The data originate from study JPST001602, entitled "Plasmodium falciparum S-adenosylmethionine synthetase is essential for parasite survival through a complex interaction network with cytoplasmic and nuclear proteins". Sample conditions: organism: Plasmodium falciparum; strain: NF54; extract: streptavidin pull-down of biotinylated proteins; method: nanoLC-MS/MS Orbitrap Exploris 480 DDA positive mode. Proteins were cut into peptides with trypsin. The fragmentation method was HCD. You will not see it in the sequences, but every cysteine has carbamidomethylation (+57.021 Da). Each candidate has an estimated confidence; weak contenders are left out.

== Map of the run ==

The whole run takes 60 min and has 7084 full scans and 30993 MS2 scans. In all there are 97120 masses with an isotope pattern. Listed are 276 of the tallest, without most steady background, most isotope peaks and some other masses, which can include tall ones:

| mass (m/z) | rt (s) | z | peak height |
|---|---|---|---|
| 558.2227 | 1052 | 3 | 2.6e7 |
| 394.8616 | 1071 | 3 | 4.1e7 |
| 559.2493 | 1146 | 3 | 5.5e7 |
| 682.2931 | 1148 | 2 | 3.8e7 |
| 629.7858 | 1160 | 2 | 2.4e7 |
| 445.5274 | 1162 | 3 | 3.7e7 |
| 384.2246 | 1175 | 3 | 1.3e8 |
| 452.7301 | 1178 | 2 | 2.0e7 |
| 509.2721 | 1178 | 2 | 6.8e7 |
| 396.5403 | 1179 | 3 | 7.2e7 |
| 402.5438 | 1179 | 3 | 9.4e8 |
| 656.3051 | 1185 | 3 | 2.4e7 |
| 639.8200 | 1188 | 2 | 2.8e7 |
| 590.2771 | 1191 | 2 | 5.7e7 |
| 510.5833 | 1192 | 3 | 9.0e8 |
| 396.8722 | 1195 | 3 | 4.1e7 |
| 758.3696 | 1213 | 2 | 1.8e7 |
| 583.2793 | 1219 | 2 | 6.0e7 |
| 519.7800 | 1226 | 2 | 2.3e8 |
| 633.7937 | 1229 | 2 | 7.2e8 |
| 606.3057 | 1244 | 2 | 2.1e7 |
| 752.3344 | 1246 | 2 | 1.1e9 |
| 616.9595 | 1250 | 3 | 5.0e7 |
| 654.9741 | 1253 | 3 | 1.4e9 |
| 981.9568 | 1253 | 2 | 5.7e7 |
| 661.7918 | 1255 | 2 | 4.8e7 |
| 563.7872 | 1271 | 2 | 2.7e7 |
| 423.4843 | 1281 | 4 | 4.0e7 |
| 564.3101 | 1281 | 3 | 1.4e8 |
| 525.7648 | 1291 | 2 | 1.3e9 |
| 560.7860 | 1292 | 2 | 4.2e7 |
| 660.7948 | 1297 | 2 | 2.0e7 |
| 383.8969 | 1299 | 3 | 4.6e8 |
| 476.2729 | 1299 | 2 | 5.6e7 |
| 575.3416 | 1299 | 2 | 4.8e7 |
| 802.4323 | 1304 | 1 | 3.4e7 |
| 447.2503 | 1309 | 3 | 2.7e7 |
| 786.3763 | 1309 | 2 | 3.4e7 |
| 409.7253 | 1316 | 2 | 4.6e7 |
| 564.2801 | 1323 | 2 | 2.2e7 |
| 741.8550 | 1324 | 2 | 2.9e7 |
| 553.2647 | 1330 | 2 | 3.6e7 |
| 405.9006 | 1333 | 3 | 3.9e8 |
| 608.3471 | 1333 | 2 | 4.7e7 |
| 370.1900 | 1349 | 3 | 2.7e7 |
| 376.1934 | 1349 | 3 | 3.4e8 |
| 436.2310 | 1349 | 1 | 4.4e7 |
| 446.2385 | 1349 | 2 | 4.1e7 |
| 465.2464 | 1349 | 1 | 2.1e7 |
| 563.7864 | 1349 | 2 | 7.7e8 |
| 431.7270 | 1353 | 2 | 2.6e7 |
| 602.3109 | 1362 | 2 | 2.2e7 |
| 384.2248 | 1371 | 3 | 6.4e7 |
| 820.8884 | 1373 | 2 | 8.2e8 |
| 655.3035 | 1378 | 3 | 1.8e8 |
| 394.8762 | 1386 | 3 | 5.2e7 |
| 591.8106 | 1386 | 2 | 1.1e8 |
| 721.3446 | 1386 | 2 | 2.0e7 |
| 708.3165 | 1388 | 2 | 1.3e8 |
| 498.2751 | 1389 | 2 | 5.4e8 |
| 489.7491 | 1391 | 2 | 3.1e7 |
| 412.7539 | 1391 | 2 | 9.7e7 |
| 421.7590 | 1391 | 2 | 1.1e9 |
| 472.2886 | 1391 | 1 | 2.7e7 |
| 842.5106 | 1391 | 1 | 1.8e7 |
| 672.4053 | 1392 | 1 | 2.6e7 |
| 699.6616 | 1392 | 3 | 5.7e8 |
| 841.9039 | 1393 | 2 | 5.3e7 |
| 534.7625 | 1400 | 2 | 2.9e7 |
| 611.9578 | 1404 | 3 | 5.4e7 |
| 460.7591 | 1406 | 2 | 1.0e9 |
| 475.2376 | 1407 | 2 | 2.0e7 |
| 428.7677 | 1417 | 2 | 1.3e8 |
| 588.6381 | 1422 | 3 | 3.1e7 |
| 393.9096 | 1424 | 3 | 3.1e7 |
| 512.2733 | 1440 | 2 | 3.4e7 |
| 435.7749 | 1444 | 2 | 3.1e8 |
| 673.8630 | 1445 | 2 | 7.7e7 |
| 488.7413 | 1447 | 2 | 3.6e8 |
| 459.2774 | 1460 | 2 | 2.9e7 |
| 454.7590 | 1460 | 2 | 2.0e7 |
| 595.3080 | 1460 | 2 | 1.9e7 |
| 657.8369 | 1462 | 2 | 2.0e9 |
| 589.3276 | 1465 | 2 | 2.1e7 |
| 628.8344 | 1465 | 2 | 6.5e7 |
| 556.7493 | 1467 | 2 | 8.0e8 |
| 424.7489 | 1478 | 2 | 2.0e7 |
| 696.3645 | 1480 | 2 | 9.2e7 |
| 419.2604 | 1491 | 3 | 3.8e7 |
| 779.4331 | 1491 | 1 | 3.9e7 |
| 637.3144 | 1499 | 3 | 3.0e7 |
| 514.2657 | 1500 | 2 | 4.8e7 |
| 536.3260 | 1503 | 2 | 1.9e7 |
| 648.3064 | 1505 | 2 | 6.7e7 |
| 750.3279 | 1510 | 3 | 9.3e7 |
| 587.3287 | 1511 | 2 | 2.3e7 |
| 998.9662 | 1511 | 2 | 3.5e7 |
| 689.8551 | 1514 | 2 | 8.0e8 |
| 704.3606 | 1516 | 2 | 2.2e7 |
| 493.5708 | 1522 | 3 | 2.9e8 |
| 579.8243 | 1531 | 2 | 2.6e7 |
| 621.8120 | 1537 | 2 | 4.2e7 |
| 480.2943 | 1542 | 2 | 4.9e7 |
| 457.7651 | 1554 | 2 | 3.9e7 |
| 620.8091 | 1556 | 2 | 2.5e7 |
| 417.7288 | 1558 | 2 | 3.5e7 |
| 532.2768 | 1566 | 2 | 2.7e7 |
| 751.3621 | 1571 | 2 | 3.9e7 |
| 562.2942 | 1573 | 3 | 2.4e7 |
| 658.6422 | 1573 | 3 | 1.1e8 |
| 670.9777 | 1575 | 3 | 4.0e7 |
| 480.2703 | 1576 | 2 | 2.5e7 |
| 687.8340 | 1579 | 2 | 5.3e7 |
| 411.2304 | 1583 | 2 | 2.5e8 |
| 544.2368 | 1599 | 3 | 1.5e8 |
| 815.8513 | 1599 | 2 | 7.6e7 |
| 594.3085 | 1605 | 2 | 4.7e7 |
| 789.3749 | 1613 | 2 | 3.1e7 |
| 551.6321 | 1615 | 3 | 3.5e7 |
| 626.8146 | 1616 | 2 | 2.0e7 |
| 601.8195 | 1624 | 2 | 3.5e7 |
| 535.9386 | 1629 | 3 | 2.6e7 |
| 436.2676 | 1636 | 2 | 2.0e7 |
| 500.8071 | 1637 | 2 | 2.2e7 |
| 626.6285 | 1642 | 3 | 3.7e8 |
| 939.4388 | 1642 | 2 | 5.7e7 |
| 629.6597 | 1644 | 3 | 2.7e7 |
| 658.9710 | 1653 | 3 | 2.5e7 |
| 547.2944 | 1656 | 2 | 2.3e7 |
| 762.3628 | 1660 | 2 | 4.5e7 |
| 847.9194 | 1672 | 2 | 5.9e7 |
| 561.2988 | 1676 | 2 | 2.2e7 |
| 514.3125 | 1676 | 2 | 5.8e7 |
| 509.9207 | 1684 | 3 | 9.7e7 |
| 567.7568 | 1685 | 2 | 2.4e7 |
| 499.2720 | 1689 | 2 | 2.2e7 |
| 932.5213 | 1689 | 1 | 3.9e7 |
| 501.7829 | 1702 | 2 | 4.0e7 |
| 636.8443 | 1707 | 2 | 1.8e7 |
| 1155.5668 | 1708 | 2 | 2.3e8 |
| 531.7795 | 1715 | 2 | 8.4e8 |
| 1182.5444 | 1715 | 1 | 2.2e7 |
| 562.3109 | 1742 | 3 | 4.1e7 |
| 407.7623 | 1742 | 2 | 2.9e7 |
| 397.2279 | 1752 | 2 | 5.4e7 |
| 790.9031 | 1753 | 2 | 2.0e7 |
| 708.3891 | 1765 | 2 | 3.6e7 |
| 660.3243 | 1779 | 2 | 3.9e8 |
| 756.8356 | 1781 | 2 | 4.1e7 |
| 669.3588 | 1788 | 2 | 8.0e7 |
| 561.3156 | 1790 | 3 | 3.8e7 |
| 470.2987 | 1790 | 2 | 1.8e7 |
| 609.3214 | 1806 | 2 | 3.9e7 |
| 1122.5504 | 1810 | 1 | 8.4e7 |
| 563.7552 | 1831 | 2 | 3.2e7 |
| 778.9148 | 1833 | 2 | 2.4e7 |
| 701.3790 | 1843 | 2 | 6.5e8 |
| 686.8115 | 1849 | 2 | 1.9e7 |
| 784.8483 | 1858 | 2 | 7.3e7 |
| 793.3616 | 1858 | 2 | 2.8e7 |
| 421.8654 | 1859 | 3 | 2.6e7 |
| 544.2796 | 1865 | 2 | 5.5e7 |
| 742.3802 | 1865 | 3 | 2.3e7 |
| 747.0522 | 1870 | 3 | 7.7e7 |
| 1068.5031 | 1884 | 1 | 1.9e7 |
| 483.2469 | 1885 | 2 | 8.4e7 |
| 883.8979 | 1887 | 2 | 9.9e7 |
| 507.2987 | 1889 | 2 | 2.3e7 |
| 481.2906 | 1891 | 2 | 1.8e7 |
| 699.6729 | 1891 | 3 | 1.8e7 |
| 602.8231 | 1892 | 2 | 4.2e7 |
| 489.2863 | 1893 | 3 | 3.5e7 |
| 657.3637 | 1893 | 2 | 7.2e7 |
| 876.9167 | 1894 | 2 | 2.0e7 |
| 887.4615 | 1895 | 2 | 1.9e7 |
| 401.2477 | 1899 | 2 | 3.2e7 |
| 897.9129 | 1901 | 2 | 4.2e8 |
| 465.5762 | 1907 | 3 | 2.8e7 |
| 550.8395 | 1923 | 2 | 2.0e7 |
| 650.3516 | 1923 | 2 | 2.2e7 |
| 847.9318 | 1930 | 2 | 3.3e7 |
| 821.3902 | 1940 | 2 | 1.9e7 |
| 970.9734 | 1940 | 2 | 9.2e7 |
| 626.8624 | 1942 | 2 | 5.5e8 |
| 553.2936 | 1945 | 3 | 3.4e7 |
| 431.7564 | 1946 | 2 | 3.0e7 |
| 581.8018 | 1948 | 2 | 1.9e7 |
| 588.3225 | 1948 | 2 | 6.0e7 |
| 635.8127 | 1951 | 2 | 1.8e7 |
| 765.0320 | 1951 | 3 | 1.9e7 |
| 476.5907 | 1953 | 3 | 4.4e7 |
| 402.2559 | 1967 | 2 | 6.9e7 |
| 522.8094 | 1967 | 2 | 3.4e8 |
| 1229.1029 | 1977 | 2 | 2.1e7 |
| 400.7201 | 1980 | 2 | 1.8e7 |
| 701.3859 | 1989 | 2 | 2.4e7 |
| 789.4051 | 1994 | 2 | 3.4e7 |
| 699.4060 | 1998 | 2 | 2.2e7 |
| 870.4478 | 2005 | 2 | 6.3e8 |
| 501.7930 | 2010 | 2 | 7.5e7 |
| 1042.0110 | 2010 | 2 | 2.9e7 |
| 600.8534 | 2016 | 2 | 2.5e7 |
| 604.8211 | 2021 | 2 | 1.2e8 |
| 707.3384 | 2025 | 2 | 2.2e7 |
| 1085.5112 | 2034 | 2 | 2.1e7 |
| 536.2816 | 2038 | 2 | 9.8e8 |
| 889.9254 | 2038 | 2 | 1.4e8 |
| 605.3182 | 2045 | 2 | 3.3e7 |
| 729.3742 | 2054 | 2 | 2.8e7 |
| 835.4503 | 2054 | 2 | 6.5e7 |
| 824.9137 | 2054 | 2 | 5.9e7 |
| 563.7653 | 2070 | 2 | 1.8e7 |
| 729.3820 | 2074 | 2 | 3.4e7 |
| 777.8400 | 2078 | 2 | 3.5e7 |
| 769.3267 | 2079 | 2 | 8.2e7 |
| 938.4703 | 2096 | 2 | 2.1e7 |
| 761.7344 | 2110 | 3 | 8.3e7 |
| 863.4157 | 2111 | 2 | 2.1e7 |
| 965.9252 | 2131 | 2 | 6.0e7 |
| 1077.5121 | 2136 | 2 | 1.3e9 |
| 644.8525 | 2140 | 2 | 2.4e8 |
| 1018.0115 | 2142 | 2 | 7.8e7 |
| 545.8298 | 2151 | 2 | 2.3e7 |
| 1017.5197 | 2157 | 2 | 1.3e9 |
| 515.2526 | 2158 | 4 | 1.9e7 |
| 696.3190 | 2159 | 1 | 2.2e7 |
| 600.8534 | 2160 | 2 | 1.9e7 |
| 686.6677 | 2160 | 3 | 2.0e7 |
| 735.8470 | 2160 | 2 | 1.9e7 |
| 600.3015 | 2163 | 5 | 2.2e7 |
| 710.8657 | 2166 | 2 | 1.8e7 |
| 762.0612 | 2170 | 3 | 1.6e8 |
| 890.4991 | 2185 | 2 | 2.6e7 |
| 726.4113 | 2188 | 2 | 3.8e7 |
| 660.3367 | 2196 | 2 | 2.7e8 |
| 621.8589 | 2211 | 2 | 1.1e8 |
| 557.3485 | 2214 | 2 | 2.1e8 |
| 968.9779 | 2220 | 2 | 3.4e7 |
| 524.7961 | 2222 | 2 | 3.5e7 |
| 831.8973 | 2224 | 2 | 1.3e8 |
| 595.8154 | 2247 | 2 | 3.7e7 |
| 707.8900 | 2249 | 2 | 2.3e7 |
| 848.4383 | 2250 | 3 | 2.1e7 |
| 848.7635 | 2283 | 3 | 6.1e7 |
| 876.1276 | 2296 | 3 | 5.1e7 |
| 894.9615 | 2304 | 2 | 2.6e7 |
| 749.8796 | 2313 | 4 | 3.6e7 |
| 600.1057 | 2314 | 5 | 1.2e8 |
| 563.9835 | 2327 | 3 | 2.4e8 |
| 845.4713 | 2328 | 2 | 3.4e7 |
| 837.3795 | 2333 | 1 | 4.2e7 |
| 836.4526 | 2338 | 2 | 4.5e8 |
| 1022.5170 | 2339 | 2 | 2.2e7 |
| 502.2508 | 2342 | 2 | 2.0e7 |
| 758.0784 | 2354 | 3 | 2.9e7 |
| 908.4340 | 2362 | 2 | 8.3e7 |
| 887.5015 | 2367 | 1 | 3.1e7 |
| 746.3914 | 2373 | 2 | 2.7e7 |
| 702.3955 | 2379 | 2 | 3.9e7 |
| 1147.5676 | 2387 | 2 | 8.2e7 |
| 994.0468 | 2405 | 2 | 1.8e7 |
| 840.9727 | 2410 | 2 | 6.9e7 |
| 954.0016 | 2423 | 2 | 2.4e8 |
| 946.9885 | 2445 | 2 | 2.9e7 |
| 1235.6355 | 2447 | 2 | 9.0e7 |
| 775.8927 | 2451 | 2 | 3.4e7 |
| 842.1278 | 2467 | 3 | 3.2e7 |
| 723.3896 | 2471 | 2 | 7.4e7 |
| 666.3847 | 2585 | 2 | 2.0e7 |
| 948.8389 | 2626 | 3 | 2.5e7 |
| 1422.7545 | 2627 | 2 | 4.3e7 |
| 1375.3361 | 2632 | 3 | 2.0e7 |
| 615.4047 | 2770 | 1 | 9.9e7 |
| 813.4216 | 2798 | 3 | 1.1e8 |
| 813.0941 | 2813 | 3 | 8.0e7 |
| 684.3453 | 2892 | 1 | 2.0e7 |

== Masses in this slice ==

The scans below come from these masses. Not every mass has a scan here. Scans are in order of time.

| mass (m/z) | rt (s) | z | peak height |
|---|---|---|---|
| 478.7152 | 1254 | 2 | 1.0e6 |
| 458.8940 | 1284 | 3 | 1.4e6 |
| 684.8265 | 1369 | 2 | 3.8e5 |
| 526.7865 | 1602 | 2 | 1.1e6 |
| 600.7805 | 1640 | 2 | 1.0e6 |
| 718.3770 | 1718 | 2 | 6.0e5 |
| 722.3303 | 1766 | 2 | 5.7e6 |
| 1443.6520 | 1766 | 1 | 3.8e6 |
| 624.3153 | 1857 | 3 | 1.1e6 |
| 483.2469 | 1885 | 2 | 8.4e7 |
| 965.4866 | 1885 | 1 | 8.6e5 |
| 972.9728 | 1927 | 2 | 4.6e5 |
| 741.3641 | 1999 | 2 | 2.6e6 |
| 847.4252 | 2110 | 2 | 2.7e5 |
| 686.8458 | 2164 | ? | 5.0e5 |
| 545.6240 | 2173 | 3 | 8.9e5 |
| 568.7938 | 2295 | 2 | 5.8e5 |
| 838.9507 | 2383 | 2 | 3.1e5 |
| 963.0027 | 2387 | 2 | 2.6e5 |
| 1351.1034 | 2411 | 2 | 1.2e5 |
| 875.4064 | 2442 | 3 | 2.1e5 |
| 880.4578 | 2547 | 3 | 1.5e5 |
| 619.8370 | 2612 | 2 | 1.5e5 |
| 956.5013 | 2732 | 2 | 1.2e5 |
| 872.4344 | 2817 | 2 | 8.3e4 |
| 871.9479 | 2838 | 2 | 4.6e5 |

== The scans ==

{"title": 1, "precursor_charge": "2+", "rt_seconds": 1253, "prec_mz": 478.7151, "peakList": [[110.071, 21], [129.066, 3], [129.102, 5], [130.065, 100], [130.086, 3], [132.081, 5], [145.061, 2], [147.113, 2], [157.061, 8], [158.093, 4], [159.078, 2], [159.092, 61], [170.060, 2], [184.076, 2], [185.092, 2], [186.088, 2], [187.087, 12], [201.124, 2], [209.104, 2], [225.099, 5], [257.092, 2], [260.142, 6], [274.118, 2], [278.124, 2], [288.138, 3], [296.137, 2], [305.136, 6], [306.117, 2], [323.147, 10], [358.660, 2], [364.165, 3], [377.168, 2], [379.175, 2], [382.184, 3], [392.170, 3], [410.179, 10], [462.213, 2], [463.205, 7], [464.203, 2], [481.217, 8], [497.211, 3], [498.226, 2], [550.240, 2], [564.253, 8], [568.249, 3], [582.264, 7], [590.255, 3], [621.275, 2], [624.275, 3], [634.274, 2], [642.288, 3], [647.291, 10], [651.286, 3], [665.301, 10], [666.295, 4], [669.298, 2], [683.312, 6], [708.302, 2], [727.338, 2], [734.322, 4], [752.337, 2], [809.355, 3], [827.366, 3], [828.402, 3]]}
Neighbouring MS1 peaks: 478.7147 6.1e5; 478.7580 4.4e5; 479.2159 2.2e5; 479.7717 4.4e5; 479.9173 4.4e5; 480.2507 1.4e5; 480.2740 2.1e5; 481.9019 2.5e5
Peptide: no reliable match

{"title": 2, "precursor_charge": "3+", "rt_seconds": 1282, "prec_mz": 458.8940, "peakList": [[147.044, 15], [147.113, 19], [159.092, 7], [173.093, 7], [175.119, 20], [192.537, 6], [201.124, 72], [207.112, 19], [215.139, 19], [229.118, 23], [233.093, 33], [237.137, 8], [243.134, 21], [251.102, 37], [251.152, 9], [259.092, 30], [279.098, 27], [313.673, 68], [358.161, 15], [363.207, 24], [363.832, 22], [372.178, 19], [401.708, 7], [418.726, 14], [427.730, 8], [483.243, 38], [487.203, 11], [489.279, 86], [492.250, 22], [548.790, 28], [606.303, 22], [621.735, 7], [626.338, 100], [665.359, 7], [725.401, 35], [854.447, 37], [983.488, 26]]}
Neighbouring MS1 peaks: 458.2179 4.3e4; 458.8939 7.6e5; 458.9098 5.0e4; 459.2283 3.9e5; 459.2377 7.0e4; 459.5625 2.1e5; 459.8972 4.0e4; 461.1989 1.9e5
Peptide: YDIEEVHGSGIR (0.99)
Assignments:
y1 175.12
int(DI-CO) 201.12
int(IE-CO) 215.14
int(DI) 229.12
int(IE) 243.13
a2 251.10
int(EE) 259.09
b2 279.10
y6 2+ 313.67
int(DIE) 358.16
y7 2+ 363.21
int(IEE) 372.18
y8-H2O 2+ 418.73
y8 2+ 427.73
y9-H2O 2+ 483.24
int(DIEE) 487.20
y5 489.28
y9 2+ 492.25
y10 2+ 548.79
y11 2+ 606.30
y6 626.34
y7 725.40
y8 854.45
y9 983.49

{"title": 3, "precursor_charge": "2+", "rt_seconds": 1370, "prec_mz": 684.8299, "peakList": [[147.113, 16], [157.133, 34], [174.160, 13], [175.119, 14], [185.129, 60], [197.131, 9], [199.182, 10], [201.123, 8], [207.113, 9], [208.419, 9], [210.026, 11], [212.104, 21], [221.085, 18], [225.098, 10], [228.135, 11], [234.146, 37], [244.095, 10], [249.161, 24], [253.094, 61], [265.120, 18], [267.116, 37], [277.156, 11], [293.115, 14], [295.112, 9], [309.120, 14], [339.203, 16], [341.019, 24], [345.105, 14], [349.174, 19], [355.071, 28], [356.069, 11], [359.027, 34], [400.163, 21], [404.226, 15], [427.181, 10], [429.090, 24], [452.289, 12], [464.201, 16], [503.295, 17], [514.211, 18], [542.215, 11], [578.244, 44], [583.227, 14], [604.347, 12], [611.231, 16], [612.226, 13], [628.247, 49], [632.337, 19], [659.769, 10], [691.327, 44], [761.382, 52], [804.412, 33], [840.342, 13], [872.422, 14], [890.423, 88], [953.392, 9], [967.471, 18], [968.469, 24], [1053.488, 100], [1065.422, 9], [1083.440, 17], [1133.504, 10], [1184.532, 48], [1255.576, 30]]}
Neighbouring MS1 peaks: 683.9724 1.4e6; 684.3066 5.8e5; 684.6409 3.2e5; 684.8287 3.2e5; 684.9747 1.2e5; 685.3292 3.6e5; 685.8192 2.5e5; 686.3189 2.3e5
Peptide: IAMYEEEVQTR (0.99)
Assignments:
a2 157.13
y1 175.12
b2 185.13
y3 404.23
y4 503.30
y5 632.34
y6 761.38
y7 890.42
y8 1053.49
y9 1184.53
y10 1255.58

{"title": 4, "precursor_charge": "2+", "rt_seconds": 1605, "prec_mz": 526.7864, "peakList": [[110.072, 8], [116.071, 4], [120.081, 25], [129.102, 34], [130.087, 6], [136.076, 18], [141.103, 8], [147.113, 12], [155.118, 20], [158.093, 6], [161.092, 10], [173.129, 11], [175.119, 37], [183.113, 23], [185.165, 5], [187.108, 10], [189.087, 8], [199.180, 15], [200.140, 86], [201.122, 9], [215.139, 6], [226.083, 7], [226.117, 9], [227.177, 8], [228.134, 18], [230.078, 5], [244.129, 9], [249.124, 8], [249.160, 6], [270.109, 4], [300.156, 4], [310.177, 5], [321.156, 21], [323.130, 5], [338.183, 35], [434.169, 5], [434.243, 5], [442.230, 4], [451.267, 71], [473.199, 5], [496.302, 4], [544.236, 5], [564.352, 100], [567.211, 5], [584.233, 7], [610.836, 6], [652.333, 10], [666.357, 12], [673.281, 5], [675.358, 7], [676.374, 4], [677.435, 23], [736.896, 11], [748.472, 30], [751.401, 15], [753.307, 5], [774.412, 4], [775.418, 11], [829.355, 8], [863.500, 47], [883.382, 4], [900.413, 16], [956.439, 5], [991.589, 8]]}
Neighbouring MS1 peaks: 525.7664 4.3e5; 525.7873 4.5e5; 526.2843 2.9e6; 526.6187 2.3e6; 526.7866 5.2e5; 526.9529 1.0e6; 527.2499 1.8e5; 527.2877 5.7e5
Peptide: TSIVDNLYK (0.90)
Assignments:
y1-H2O 129.10
y1-NH3 130.09
Y immonium 136.08
y1 147.11
a2 161.09
b2 189.09
y2 310.18
y5 652.33
y6 751.40
Probable second peptide in the scan: NLENDKDAIIIYR [z=3] - y1 175.12, b2 228.13, y2 338.18, y3 451.27, y4 564.35, y5 677.44, y6 748.47, y7 863.50, b8 900.41, y8 991.59

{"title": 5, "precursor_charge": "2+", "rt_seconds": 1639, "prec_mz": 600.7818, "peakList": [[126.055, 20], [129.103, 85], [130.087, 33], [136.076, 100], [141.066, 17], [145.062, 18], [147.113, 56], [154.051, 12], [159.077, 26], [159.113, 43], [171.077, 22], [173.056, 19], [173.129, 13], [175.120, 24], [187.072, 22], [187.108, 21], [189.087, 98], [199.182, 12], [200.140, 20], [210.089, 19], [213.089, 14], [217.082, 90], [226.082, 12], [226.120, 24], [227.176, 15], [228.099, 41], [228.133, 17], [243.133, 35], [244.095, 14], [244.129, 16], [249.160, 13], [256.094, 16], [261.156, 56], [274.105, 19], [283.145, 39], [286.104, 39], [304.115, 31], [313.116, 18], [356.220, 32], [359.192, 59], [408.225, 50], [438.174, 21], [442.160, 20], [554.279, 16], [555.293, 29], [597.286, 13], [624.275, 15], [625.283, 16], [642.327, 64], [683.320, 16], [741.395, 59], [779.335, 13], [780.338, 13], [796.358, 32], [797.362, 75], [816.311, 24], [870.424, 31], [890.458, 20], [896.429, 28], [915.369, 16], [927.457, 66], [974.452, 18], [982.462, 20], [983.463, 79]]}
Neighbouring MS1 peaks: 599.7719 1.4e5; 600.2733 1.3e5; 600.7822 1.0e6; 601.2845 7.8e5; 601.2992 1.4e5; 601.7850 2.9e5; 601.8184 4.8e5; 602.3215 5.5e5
Peptide: DGTGEVSFFNK (0.99)
Assignments:
y1-H2O 129.10
y1-NH3 130.09
a2 145.06
y1 147.11
b2 173.06
y2-NH3 244.13
b3-H2O 256.09
y2 261.16
b3 274.11
b4-H2O 313.12
y3 408.23
b5-H2O 442.16
y4 555.29
y5 642.33
y6 741.40
y8 927.46

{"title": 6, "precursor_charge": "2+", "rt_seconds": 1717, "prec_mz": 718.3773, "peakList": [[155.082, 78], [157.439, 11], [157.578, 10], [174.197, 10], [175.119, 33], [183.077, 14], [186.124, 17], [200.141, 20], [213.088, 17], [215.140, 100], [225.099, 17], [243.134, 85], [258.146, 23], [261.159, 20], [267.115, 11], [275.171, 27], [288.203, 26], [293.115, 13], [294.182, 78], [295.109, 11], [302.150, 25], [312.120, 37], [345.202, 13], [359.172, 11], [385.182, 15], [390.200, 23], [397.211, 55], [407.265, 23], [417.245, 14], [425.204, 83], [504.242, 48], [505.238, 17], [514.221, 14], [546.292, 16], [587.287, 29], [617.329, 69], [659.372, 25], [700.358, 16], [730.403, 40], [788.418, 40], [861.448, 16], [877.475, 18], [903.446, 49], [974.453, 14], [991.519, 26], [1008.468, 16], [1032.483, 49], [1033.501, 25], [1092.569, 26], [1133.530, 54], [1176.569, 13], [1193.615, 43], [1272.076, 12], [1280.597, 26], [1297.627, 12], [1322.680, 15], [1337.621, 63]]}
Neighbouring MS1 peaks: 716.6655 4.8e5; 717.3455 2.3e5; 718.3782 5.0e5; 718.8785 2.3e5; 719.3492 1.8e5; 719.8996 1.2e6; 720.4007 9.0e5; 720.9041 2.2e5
Peptide: IETTNFILNDQK (0.99)
Assignments:
a2 215.14
b2 243.13
y2-NH3 258.15
y2 275.17
y3 390.20
y4 504.24
y5 617.33
y6 730.40
y7 877.48
y8 991.52
y9 1092.57
y10 1193.62
y11 1322.68

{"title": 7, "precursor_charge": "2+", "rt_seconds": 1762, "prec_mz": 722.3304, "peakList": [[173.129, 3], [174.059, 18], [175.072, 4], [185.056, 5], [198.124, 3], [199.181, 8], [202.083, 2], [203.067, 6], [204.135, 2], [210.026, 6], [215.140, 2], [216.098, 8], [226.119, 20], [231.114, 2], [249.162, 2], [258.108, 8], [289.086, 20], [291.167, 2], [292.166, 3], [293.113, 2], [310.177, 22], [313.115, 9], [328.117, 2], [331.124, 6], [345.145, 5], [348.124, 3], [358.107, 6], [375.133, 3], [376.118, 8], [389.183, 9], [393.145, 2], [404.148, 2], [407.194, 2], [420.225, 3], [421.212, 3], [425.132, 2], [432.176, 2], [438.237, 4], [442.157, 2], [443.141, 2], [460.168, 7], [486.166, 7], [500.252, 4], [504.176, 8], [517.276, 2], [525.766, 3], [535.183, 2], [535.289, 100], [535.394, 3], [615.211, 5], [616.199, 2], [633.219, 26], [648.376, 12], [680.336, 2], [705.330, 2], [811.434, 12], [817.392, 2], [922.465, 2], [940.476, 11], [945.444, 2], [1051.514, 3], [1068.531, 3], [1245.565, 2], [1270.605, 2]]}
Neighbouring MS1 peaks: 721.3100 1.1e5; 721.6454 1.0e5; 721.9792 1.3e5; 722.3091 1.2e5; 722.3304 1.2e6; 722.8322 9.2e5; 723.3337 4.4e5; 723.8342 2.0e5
Peptide: (ac)-MDSQEYIPQYK (0.99)
Assignments:
b1 174.06
int(DS-CO) 175.07
int(DS-H2O) 185.06
int(PQ-CO) 198.12
int(DS) 203.07
int(SQ) 216.10
int(PQ) 226.12
int(QE) 258.11
b2 289.09
y2-H2O 292.17
int(EY) 293.11
y2 310.18
int(DSQ-H2O) 313.12
int(DSQ) 331.12
a3 348.12
b3-H2O 358.11
b3 376.12
int(PQY) 389.18
y3-H2O 420.23
y3-NH3 421.21
y3 438.24
int(DSQE) 460.17
b4-H2O 486.17
b4 504.18
y4-H2O 517.28
y8-H2O 2+ 525.77
y4 535.29
b5-H2O 615.21
b5-NH3 616.20
b5 633.22
y5 648.38
y6 811.43
y7-H2O 922.47
y7 940.48
y8-NH3 1051.51
y8 1068.53
y10 1270.61

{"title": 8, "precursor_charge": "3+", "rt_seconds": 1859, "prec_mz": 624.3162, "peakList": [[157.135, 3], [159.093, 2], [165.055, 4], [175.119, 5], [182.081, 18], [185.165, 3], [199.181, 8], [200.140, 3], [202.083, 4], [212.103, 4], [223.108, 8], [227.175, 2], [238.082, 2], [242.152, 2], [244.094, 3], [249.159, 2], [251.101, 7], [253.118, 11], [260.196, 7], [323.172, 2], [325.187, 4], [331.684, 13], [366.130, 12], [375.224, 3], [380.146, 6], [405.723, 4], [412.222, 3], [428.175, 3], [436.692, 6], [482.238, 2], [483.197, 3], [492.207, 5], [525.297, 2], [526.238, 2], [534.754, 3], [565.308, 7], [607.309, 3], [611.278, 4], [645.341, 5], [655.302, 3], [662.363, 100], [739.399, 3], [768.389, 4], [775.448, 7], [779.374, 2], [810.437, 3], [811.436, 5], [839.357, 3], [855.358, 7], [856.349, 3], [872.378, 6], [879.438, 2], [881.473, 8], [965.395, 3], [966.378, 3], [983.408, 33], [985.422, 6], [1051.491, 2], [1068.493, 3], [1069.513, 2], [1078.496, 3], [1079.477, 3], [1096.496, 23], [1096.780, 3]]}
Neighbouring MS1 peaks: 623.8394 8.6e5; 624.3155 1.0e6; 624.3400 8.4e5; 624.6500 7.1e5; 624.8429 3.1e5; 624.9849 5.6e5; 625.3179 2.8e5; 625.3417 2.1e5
Peptide: SGLSHEEDQLIPNLYR (0.99)
Assignments:
y1 175.12
int(LI-CO) 199.18
int(PN) 212.10
int(LI) 227.18
int(QL) 242.15
int(DQ) 244.09
y5-NH3 2+ 323.17
int(IPN) 325.19
y5 2+ 331.68
b8 2+ 428.18
b5 482.24
b9-H2O 2+ 483.20
b9 2+ 492.21
y4 565.31
b6 611.28
y5-NH3 645.34
y5 662.36
y6 775.45
b8 855.36
b9-H2O 965.40
b9-NH3 966.38
b9 983.41
a10 1068.49
b10-H2O 1078.50
b10-NH3 1079.48
b10 1096.50

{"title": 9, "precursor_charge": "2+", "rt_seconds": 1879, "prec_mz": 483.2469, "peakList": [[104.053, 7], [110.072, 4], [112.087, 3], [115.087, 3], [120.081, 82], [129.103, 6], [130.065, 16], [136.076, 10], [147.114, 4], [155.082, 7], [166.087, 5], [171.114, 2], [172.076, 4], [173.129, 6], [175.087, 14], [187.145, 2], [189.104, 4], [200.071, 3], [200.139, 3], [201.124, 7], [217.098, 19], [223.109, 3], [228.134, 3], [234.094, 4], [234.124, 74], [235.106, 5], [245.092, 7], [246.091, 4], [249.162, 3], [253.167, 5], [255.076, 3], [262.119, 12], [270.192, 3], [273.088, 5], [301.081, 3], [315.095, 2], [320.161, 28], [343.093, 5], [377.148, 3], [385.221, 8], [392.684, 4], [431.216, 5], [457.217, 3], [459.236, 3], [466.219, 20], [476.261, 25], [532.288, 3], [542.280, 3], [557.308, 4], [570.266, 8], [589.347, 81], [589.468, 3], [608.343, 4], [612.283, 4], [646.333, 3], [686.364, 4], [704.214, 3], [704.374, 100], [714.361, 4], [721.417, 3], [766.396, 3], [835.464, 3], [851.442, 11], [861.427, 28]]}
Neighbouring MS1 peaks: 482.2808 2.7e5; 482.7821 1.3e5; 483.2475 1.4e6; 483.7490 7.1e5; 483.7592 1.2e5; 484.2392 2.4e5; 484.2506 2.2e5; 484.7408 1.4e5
Peptide: NFDLRPGF (0.99)
Assignments:
R-NH3 immonium 112.09
F immonium 120.08
int(PG) 155.08
y1 166.09
y2 223.11
a2 234.12
b2-NH3 245.09
b2 262.12
int(LR) 270.19
y3 320.16
b3 377.15
int(DLR) 385.22
y4-NH3 459.24
y4 476.26
int(FDLR) 532.29
y5 589.35
b5 646.33
y6-H2O 686.36
y6 704.37
y7 851.44

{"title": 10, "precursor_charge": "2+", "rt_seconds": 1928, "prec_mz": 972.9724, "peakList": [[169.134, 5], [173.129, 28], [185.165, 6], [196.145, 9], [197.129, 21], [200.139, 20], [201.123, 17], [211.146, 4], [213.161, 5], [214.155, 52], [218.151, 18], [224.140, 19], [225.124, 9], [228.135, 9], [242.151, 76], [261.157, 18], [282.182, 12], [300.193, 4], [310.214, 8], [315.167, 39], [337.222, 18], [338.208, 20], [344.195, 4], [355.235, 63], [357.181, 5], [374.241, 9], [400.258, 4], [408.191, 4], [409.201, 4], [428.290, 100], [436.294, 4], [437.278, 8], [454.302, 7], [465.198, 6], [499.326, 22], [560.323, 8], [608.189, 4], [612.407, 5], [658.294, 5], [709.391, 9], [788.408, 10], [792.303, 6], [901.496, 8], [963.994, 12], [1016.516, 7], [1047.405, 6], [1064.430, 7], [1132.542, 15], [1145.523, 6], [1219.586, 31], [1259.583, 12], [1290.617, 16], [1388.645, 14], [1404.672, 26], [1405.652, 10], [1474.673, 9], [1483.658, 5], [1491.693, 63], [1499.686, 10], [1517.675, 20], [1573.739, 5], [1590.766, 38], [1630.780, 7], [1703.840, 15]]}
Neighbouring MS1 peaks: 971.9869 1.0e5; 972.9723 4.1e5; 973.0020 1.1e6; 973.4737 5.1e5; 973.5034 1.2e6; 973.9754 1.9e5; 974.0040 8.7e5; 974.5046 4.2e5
Peptide: SINIEENEDINNWINK (0.99)
Assignments:
a2 173.13
b2 201.12
y2 261.16
b3 315.17
y3 374.24
y4 560.32
y6 788.41
y7 901.50
y8 1016.52
y11 1388.65
y12-H2O 1499.69
y12 1517.68
y13 1630.78

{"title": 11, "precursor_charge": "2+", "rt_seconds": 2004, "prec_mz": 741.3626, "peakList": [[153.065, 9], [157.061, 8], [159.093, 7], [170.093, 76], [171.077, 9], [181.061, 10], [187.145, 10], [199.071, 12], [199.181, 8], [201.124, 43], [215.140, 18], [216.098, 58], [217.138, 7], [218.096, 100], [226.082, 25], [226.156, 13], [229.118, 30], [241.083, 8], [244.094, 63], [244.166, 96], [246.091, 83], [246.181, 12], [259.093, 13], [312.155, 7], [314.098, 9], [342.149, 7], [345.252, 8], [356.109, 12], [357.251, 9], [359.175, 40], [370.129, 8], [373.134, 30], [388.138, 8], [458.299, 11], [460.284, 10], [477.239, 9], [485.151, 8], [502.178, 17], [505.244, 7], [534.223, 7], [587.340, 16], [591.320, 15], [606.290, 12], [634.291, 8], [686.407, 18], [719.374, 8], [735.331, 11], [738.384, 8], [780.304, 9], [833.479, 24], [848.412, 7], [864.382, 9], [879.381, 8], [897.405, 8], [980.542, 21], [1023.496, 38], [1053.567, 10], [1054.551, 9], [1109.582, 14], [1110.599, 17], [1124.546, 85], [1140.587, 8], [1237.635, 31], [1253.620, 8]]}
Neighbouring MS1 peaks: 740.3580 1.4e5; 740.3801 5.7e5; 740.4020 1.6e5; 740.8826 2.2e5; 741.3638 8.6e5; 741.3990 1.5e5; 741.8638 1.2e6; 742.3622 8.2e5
Peptide: NEEEFFVETIPK (0.99)
Assignments:
a2 216.10
b2-H2O 226.08
y2-H2O 226.16
b2 244.09
y2 244.17
b3-NH3 356.11
y3 357.25
b3 373.13
int(EEE) 388.14
y4 458.30
b4-NH3 485.15
b4 502.18
y5 587.34
y6 686.41
y7 833.48
y8 980.54
y9 1109.58

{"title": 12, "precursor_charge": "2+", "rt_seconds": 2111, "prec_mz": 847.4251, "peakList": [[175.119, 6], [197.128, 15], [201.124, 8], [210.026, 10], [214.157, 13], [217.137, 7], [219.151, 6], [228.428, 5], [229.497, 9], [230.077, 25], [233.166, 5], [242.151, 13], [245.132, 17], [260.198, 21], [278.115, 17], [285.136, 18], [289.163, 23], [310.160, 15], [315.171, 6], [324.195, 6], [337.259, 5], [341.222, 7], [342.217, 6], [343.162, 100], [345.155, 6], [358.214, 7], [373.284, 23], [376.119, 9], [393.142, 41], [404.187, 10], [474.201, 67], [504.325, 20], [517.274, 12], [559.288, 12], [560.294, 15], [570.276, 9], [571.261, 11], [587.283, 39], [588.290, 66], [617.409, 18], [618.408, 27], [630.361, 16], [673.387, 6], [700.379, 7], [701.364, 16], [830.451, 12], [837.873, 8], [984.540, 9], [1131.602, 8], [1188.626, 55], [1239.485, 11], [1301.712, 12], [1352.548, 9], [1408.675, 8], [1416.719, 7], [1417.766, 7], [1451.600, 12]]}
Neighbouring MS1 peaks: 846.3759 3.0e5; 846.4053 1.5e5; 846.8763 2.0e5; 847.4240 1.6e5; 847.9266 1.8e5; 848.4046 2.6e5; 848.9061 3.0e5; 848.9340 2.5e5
Peptide: YNDIGFK(bio)IIDNR (0.90)
Assignments:
y1 175.12
b2 278.12
y2 289.16
int(NDI) 343.16
b3-NH3 376.12
b3 393.14
y3 404.19
y4 517.27
y5 630.36
y6 984.54
y7 1131.60
y8 1188.63
y9 1301.71
y10 1416.72

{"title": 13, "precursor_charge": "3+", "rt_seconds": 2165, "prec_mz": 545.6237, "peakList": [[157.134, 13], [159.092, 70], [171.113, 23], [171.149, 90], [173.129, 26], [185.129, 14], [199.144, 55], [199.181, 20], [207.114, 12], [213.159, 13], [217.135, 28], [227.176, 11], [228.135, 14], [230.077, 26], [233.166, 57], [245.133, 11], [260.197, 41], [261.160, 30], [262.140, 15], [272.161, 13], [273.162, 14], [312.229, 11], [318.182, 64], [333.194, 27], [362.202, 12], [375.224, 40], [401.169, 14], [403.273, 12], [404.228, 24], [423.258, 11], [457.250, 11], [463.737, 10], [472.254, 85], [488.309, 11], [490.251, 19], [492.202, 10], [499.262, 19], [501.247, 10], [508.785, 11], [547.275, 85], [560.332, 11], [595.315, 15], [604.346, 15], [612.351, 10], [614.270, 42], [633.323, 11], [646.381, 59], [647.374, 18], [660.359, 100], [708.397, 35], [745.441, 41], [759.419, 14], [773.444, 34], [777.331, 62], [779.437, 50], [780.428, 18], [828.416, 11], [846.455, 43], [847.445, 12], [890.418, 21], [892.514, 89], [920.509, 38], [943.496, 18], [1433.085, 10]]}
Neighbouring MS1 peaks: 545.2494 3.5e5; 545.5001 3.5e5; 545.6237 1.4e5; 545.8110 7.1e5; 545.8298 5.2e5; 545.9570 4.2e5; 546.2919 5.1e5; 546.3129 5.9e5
Peptide: GAHGYGAYLVSAILDK (0.90)
Assignments:
y2 262.14
y3 375.22
y13 3+ 457.25
y4 488.31
b7 614.27
y6 646.38
y7 745.44
b8 777.33
b9 890.42
Probable second peptide in the scan: VVLALGDYLK [z=2] - b2 199.14, y2 260.20, b3 312.23, y3 423.26, y6 708.40, y8 892.51

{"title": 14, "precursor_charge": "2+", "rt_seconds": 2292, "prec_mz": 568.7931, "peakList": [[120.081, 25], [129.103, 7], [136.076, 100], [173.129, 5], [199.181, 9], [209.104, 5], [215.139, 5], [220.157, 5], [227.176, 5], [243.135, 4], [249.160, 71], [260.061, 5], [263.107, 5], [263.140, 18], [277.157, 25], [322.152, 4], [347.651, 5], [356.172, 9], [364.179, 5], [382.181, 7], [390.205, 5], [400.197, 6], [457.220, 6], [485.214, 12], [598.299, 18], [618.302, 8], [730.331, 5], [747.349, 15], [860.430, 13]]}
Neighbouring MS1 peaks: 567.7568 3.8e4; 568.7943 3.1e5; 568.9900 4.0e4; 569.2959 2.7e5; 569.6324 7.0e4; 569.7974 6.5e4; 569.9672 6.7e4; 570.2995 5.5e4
Peptide: YLIEFAHPF (0.99)
Assignments:
F immonium 120.08
Y immonium 136.08
int(LI-CO) 199.18
int(AH) 209.10
int(IE-CO) 215.14
int(LI) 227.18
int(IE) 243.14
a2 249.16
y2 263.14
b2 277.16
int(FAH) 356.17
int(IEF) 390.21
y3 400.20
int(EFAH) 485.21
y5 618.30
y6 747.35
y7 860.43

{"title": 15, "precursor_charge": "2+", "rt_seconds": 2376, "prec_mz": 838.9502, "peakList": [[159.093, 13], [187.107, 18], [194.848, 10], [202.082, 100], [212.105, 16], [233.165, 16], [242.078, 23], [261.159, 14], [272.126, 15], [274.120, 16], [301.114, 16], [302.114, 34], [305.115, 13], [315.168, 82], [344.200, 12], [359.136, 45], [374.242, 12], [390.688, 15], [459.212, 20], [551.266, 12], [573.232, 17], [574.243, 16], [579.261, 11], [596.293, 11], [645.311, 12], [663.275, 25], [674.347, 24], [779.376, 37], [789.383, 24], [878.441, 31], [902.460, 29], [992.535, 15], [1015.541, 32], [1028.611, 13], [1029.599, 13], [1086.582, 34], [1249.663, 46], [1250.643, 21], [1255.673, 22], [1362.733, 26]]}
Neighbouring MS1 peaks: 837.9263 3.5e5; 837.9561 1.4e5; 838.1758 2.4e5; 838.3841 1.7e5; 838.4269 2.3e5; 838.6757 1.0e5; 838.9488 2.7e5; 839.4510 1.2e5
Peptide: SNIIYALIDGNEINK (0.99)
Assignments:
b2 202.08
y2 261.16
int(GNE) 301.11
b3 315.17
y3 374.24
y6 674.35
y7 789.38
y8 902.46
y9 1015.54
y10 1086.58
y11 1249.66
y12 1362.73

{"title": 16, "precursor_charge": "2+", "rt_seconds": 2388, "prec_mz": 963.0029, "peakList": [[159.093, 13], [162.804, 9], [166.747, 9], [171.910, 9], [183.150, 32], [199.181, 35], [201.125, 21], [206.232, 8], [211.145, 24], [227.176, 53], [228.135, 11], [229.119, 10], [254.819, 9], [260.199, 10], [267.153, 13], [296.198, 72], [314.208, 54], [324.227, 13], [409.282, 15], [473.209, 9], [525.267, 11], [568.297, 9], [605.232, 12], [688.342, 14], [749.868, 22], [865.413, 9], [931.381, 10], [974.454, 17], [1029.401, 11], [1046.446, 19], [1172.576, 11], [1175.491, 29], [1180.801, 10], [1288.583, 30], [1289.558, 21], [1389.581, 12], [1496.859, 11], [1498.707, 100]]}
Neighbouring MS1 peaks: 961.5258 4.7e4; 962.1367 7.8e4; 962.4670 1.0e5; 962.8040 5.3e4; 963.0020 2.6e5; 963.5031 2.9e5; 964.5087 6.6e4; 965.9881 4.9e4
Peptide: ILSLPILEDENYYTNK (0.99)
Assignments:
int(LP-CO) 183.15
a2 199.18
int(LS) 201.13
int(LP) 211.15
b2 227.18
b3-H2O 296.20
b3 314.21
int(LPI) 324.23
b4-H2O 409.28
y4 525.27
int(PILED) 568.30
y5 688.34
y12 2+ 749.87
y8 1046.45
y9 1175.49
y10 1288.58
y12 1498.71

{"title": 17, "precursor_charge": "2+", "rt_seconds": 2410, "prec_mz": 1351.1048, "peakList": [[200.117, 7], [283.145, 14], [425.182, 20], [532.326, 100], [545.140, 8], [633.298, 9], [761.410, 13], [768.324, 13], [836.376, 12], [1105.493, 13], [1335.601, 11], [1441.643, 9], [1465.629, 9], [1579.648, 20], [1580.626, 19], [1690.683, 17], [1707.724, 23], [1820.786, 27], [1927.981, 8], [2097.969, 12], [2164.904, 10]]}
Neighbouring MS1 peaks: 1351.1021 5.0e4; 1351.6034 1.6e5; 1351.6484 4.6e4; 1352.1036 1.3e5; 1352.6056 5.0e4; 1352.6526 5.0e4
Peptide: FYNLDDIIQDEETNDDNDPFIR (0.90)
Assignments:
a2 283.15
b3 425.18
y4 532.33
b6 768.32
y9 1105.49
y11 1335.60
y13 1579.65
y14-NH3 1690.68
y14 1707.72
y15 1820.79

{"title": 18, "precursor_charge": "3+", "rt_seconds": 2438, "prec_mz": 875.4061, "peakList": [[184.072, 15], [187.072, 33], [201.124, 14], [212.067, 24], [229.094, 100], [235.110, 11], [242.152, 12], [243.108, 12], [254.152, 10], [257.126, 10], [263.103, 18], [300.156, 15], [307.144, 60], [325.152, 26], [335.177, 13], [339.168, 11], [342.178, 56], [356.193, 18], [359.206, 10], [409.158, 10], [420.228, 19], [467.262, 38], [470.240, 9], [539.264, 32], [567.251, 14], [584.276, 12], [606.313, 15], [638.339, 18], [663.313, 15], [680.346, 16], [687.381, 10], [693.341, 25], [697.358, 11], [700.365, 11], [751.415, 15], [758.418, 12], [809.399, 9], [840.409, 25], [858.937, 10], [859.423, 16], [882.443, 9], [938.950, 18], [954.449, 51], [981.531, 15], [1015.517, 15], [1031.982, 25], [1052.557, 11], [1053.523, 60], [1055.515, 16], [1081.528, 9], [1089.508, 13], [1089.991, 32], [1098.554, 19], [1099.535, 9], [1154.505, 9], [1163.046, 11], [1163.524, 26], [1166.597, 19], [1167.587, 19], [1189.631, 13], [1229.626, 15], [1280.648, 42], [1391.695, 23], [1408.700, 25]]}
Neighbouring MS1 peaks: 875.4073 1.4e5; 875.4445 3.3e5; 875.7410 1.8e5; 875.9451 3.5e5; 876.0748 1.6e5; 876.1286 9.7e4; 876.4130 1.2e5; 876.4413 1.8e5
Peptide: EGIFDGECGDQLNHAVMLVGFGMK (0.99)
Assignments:
b2 187.07
b3 300.16
y3 335.18
int(QLN) 356.19
y5 539.26
y6 638.34
y13-NH3 2+ 700.37
y7 751.42
y16 2+ 858.94
y8 882.44
y17 2+ 938.95
y9 981.53
y19 2+ 1031.98
y10 1052.56
y20 2+ 1089.51
y21-NH3 2+ 1154.51
y21 2+ 1163.05
y11 1189.63
Probable second peptide in the scan: NNLQNLVNFSWICK [z=2] - b2 229.09, y2 307.14, b3 342.18, y3 420.23, b4 470.24, y4 606.31, y5 693.34, y6 840.41, y7 954.45, y8 1053.52, y10 1280.65, y11 1408.70

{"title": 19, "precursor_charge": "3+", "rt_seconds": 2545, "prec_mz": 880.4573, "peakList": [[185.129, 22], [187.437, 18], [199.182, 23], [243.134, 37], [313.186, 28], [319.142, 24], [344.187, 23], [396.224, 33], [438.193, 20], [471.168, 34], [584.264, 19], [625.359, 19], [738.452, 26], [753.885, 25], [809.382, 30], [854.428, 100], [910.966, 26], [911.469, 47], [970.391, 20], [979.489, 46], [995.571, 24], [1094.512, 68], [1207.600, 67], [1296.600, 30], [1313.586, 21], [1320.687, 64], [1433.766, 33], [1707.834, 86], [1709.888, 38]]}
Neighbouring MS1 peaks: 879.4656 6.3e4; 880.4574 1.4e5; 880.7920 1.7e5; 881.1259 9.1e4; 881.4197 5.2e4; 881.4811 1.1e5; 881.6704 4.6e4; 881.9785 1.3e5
Peptide: IAQTIEYLPEDEIEEQLEHVIK (0.90)
Assignments:
b2 185.13
b3 313.19
b4-H2O 396.22
int(PEDE) 471.17
y5 625.36
y6 738.45
y14 2+ 854.43
y15 2+ 910.97
y15 2+ isotope 911.47
y14 1707.83

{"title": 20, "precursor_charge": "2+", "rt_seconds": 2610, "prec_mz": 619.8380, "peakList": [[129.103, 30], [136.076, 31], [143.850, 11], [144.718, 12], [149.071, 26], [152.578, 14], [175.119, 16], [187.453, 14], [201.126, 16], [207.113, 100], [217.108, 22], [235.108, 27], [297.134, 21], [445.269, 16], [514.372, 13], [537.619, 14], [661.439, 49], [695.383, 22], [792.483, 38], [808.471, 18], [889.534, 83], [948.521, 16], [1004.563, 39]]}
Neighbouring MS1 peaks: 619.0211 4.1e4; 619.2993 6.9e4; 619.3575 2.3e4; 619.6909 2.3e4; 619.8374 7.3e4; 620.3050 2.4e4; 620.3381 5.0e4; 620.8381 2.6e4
Peptide: SFDPMFIIIR (0.99)
Assignments:
y1 175.12
a2 207.11
b2 235.11
y7 2+ 445.27
y4 514.37
y5 661.44
y6 792.48
y7 889.53
y8 1004.56

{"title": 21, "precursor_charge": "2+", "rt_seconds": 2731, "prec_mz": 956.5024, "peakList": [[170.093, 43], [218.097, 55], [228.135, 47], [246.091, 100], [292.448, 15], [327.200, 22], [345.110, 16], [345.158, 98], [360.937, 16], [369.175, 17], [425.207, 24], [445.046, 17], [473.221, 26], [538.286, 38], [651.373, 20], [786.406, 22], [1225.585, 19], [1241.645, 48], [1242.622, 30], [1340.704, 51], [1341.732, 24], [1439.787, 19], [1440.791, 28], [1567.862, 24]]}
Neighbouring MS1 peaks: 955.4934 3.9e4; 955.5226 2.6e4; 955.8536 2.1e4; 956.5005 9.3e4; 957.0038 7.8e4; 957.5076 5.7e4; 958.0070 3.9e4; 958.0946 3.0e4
Peptide: NMVQVVNTFDIILYDK (0.99)
Assignments:
a2 218.10
int(VQ) 228.14
b2 246.09
b3 345.16
y3 425.21
b4 473.22
y4 538.29
y5 651.37
y10 1241.65
y11 1340.70
y12 1439.79
y12 isotope 1440.79
y13 1567.86

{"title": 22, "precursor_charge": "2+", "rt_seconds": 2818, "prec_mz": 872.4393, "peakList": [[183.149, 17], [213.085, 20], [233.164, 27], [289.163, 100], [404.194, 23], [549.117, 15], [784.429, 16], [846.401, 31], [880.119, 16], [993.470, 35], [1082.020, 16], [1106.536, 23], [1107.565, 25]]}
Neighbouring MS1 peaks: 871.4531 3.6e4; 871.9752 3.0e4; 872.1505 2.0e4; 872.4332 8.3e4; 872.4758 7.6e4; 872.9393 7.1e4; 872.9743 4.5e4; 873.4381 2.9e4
Peptide: ETFFLLFDDIVN(deam)NR (0.90)
Assignments:
b2-H2O 213.09
y2 289.16
y3 404.19
y7 846.40
y8 993.47

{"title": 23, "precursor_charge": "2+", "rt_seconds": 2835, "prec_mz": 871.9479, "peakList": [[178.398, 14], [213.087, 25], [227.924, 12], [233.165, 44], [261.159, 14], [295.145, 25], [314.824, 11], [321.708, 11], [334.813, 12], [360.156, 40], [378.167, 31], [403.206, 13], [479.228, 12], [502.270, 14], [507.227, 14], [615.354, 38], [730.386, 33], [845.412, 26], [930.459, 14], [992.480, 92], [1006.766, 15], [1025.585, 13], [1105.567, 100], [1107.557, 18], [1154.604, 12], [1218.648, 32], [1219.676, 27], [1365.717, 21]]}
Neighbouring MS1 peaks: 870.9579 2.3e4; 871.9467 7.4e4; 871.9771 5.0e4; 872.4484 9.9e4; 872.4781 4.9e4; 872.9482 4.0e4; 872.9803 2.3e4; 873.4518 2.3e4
Relative to scan 22, this peptide measures about 0.98 Da lighter. Moved by the same mass: that scan's y3 to 403.21, y7 to 845.41, y8 to 992.48.
Peptide: ETFFLLFDDIVNNR (0.99)
Assignments:
b2-H2O 213.09
int(FL-CO) 233.17
int(FL) 261.16
int(FF) 295.15
b3-H2O 360.16
b3 378.17
y3 403.21
y4 502.27
b4-H2O 507.23
y5 615.35
y6 730.39
y7 845.41
y8 992.48
y9 1105.57
y10 1218.65
y11 1365.72

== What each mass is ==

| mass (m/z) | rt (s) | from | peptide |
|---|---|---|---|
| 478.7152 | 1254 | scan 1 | unassigned |
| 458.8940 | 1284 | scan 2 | YDIEEVHGSGIR |
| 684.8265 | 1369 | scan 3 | IAMYEEEVQTR |
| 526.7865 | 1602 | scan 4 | TSIVDNLYK |
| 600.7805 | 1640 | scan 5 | DGTGEVSFFNK |
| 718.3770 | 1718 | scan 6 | IETTNFILNDQK |
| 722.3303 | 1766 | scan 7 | (ac)-MDSQEYIPQYK |
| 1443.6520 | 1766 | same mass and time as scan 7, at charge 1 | (ac)-MDSQEYIPQYK |
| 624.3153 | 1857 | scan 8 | SGLSHEEDQLIPNLYR |
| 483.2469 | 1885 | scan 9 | NFDLRPGF |
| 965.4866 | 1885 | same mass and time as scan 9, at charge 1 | NFDLRPGF |
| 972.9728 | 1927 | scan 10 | SINIEENEDINNWINK |
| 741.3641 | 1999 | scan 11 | NEEEFFVETIPK |
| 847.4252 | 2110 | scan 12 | YNDIGFK(bio)IIDNR |
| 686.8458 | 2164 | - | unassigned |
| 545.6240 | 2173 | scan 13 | GAHGYGAYLVSAILDK |
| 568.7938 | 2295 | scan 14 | YLIEFAHPF |
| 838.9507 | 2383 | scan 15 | SNIIYALIDGNEINK |
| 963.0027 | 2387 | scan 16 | ILSLPILEDENYYTNK |
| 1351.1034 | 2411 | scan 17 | FYNLDDIIQDEETNDDNDPFIR |
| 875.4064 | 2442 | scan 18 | EGIFDGECGDQLNHAVMLVGFGMK |
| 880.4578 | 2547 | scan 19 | IAQTIEYLPEDEIEEQLEHVIK |
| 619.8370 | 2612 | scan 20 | SFDPMFIIIR |
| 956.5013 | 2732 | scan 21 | NMVQVVNTFDIILYDK |
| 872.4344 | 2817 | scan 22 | ETFFLLFDDIVN(deam)NR |
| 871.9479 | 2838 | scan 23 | ETFFLLFDDIVNNR |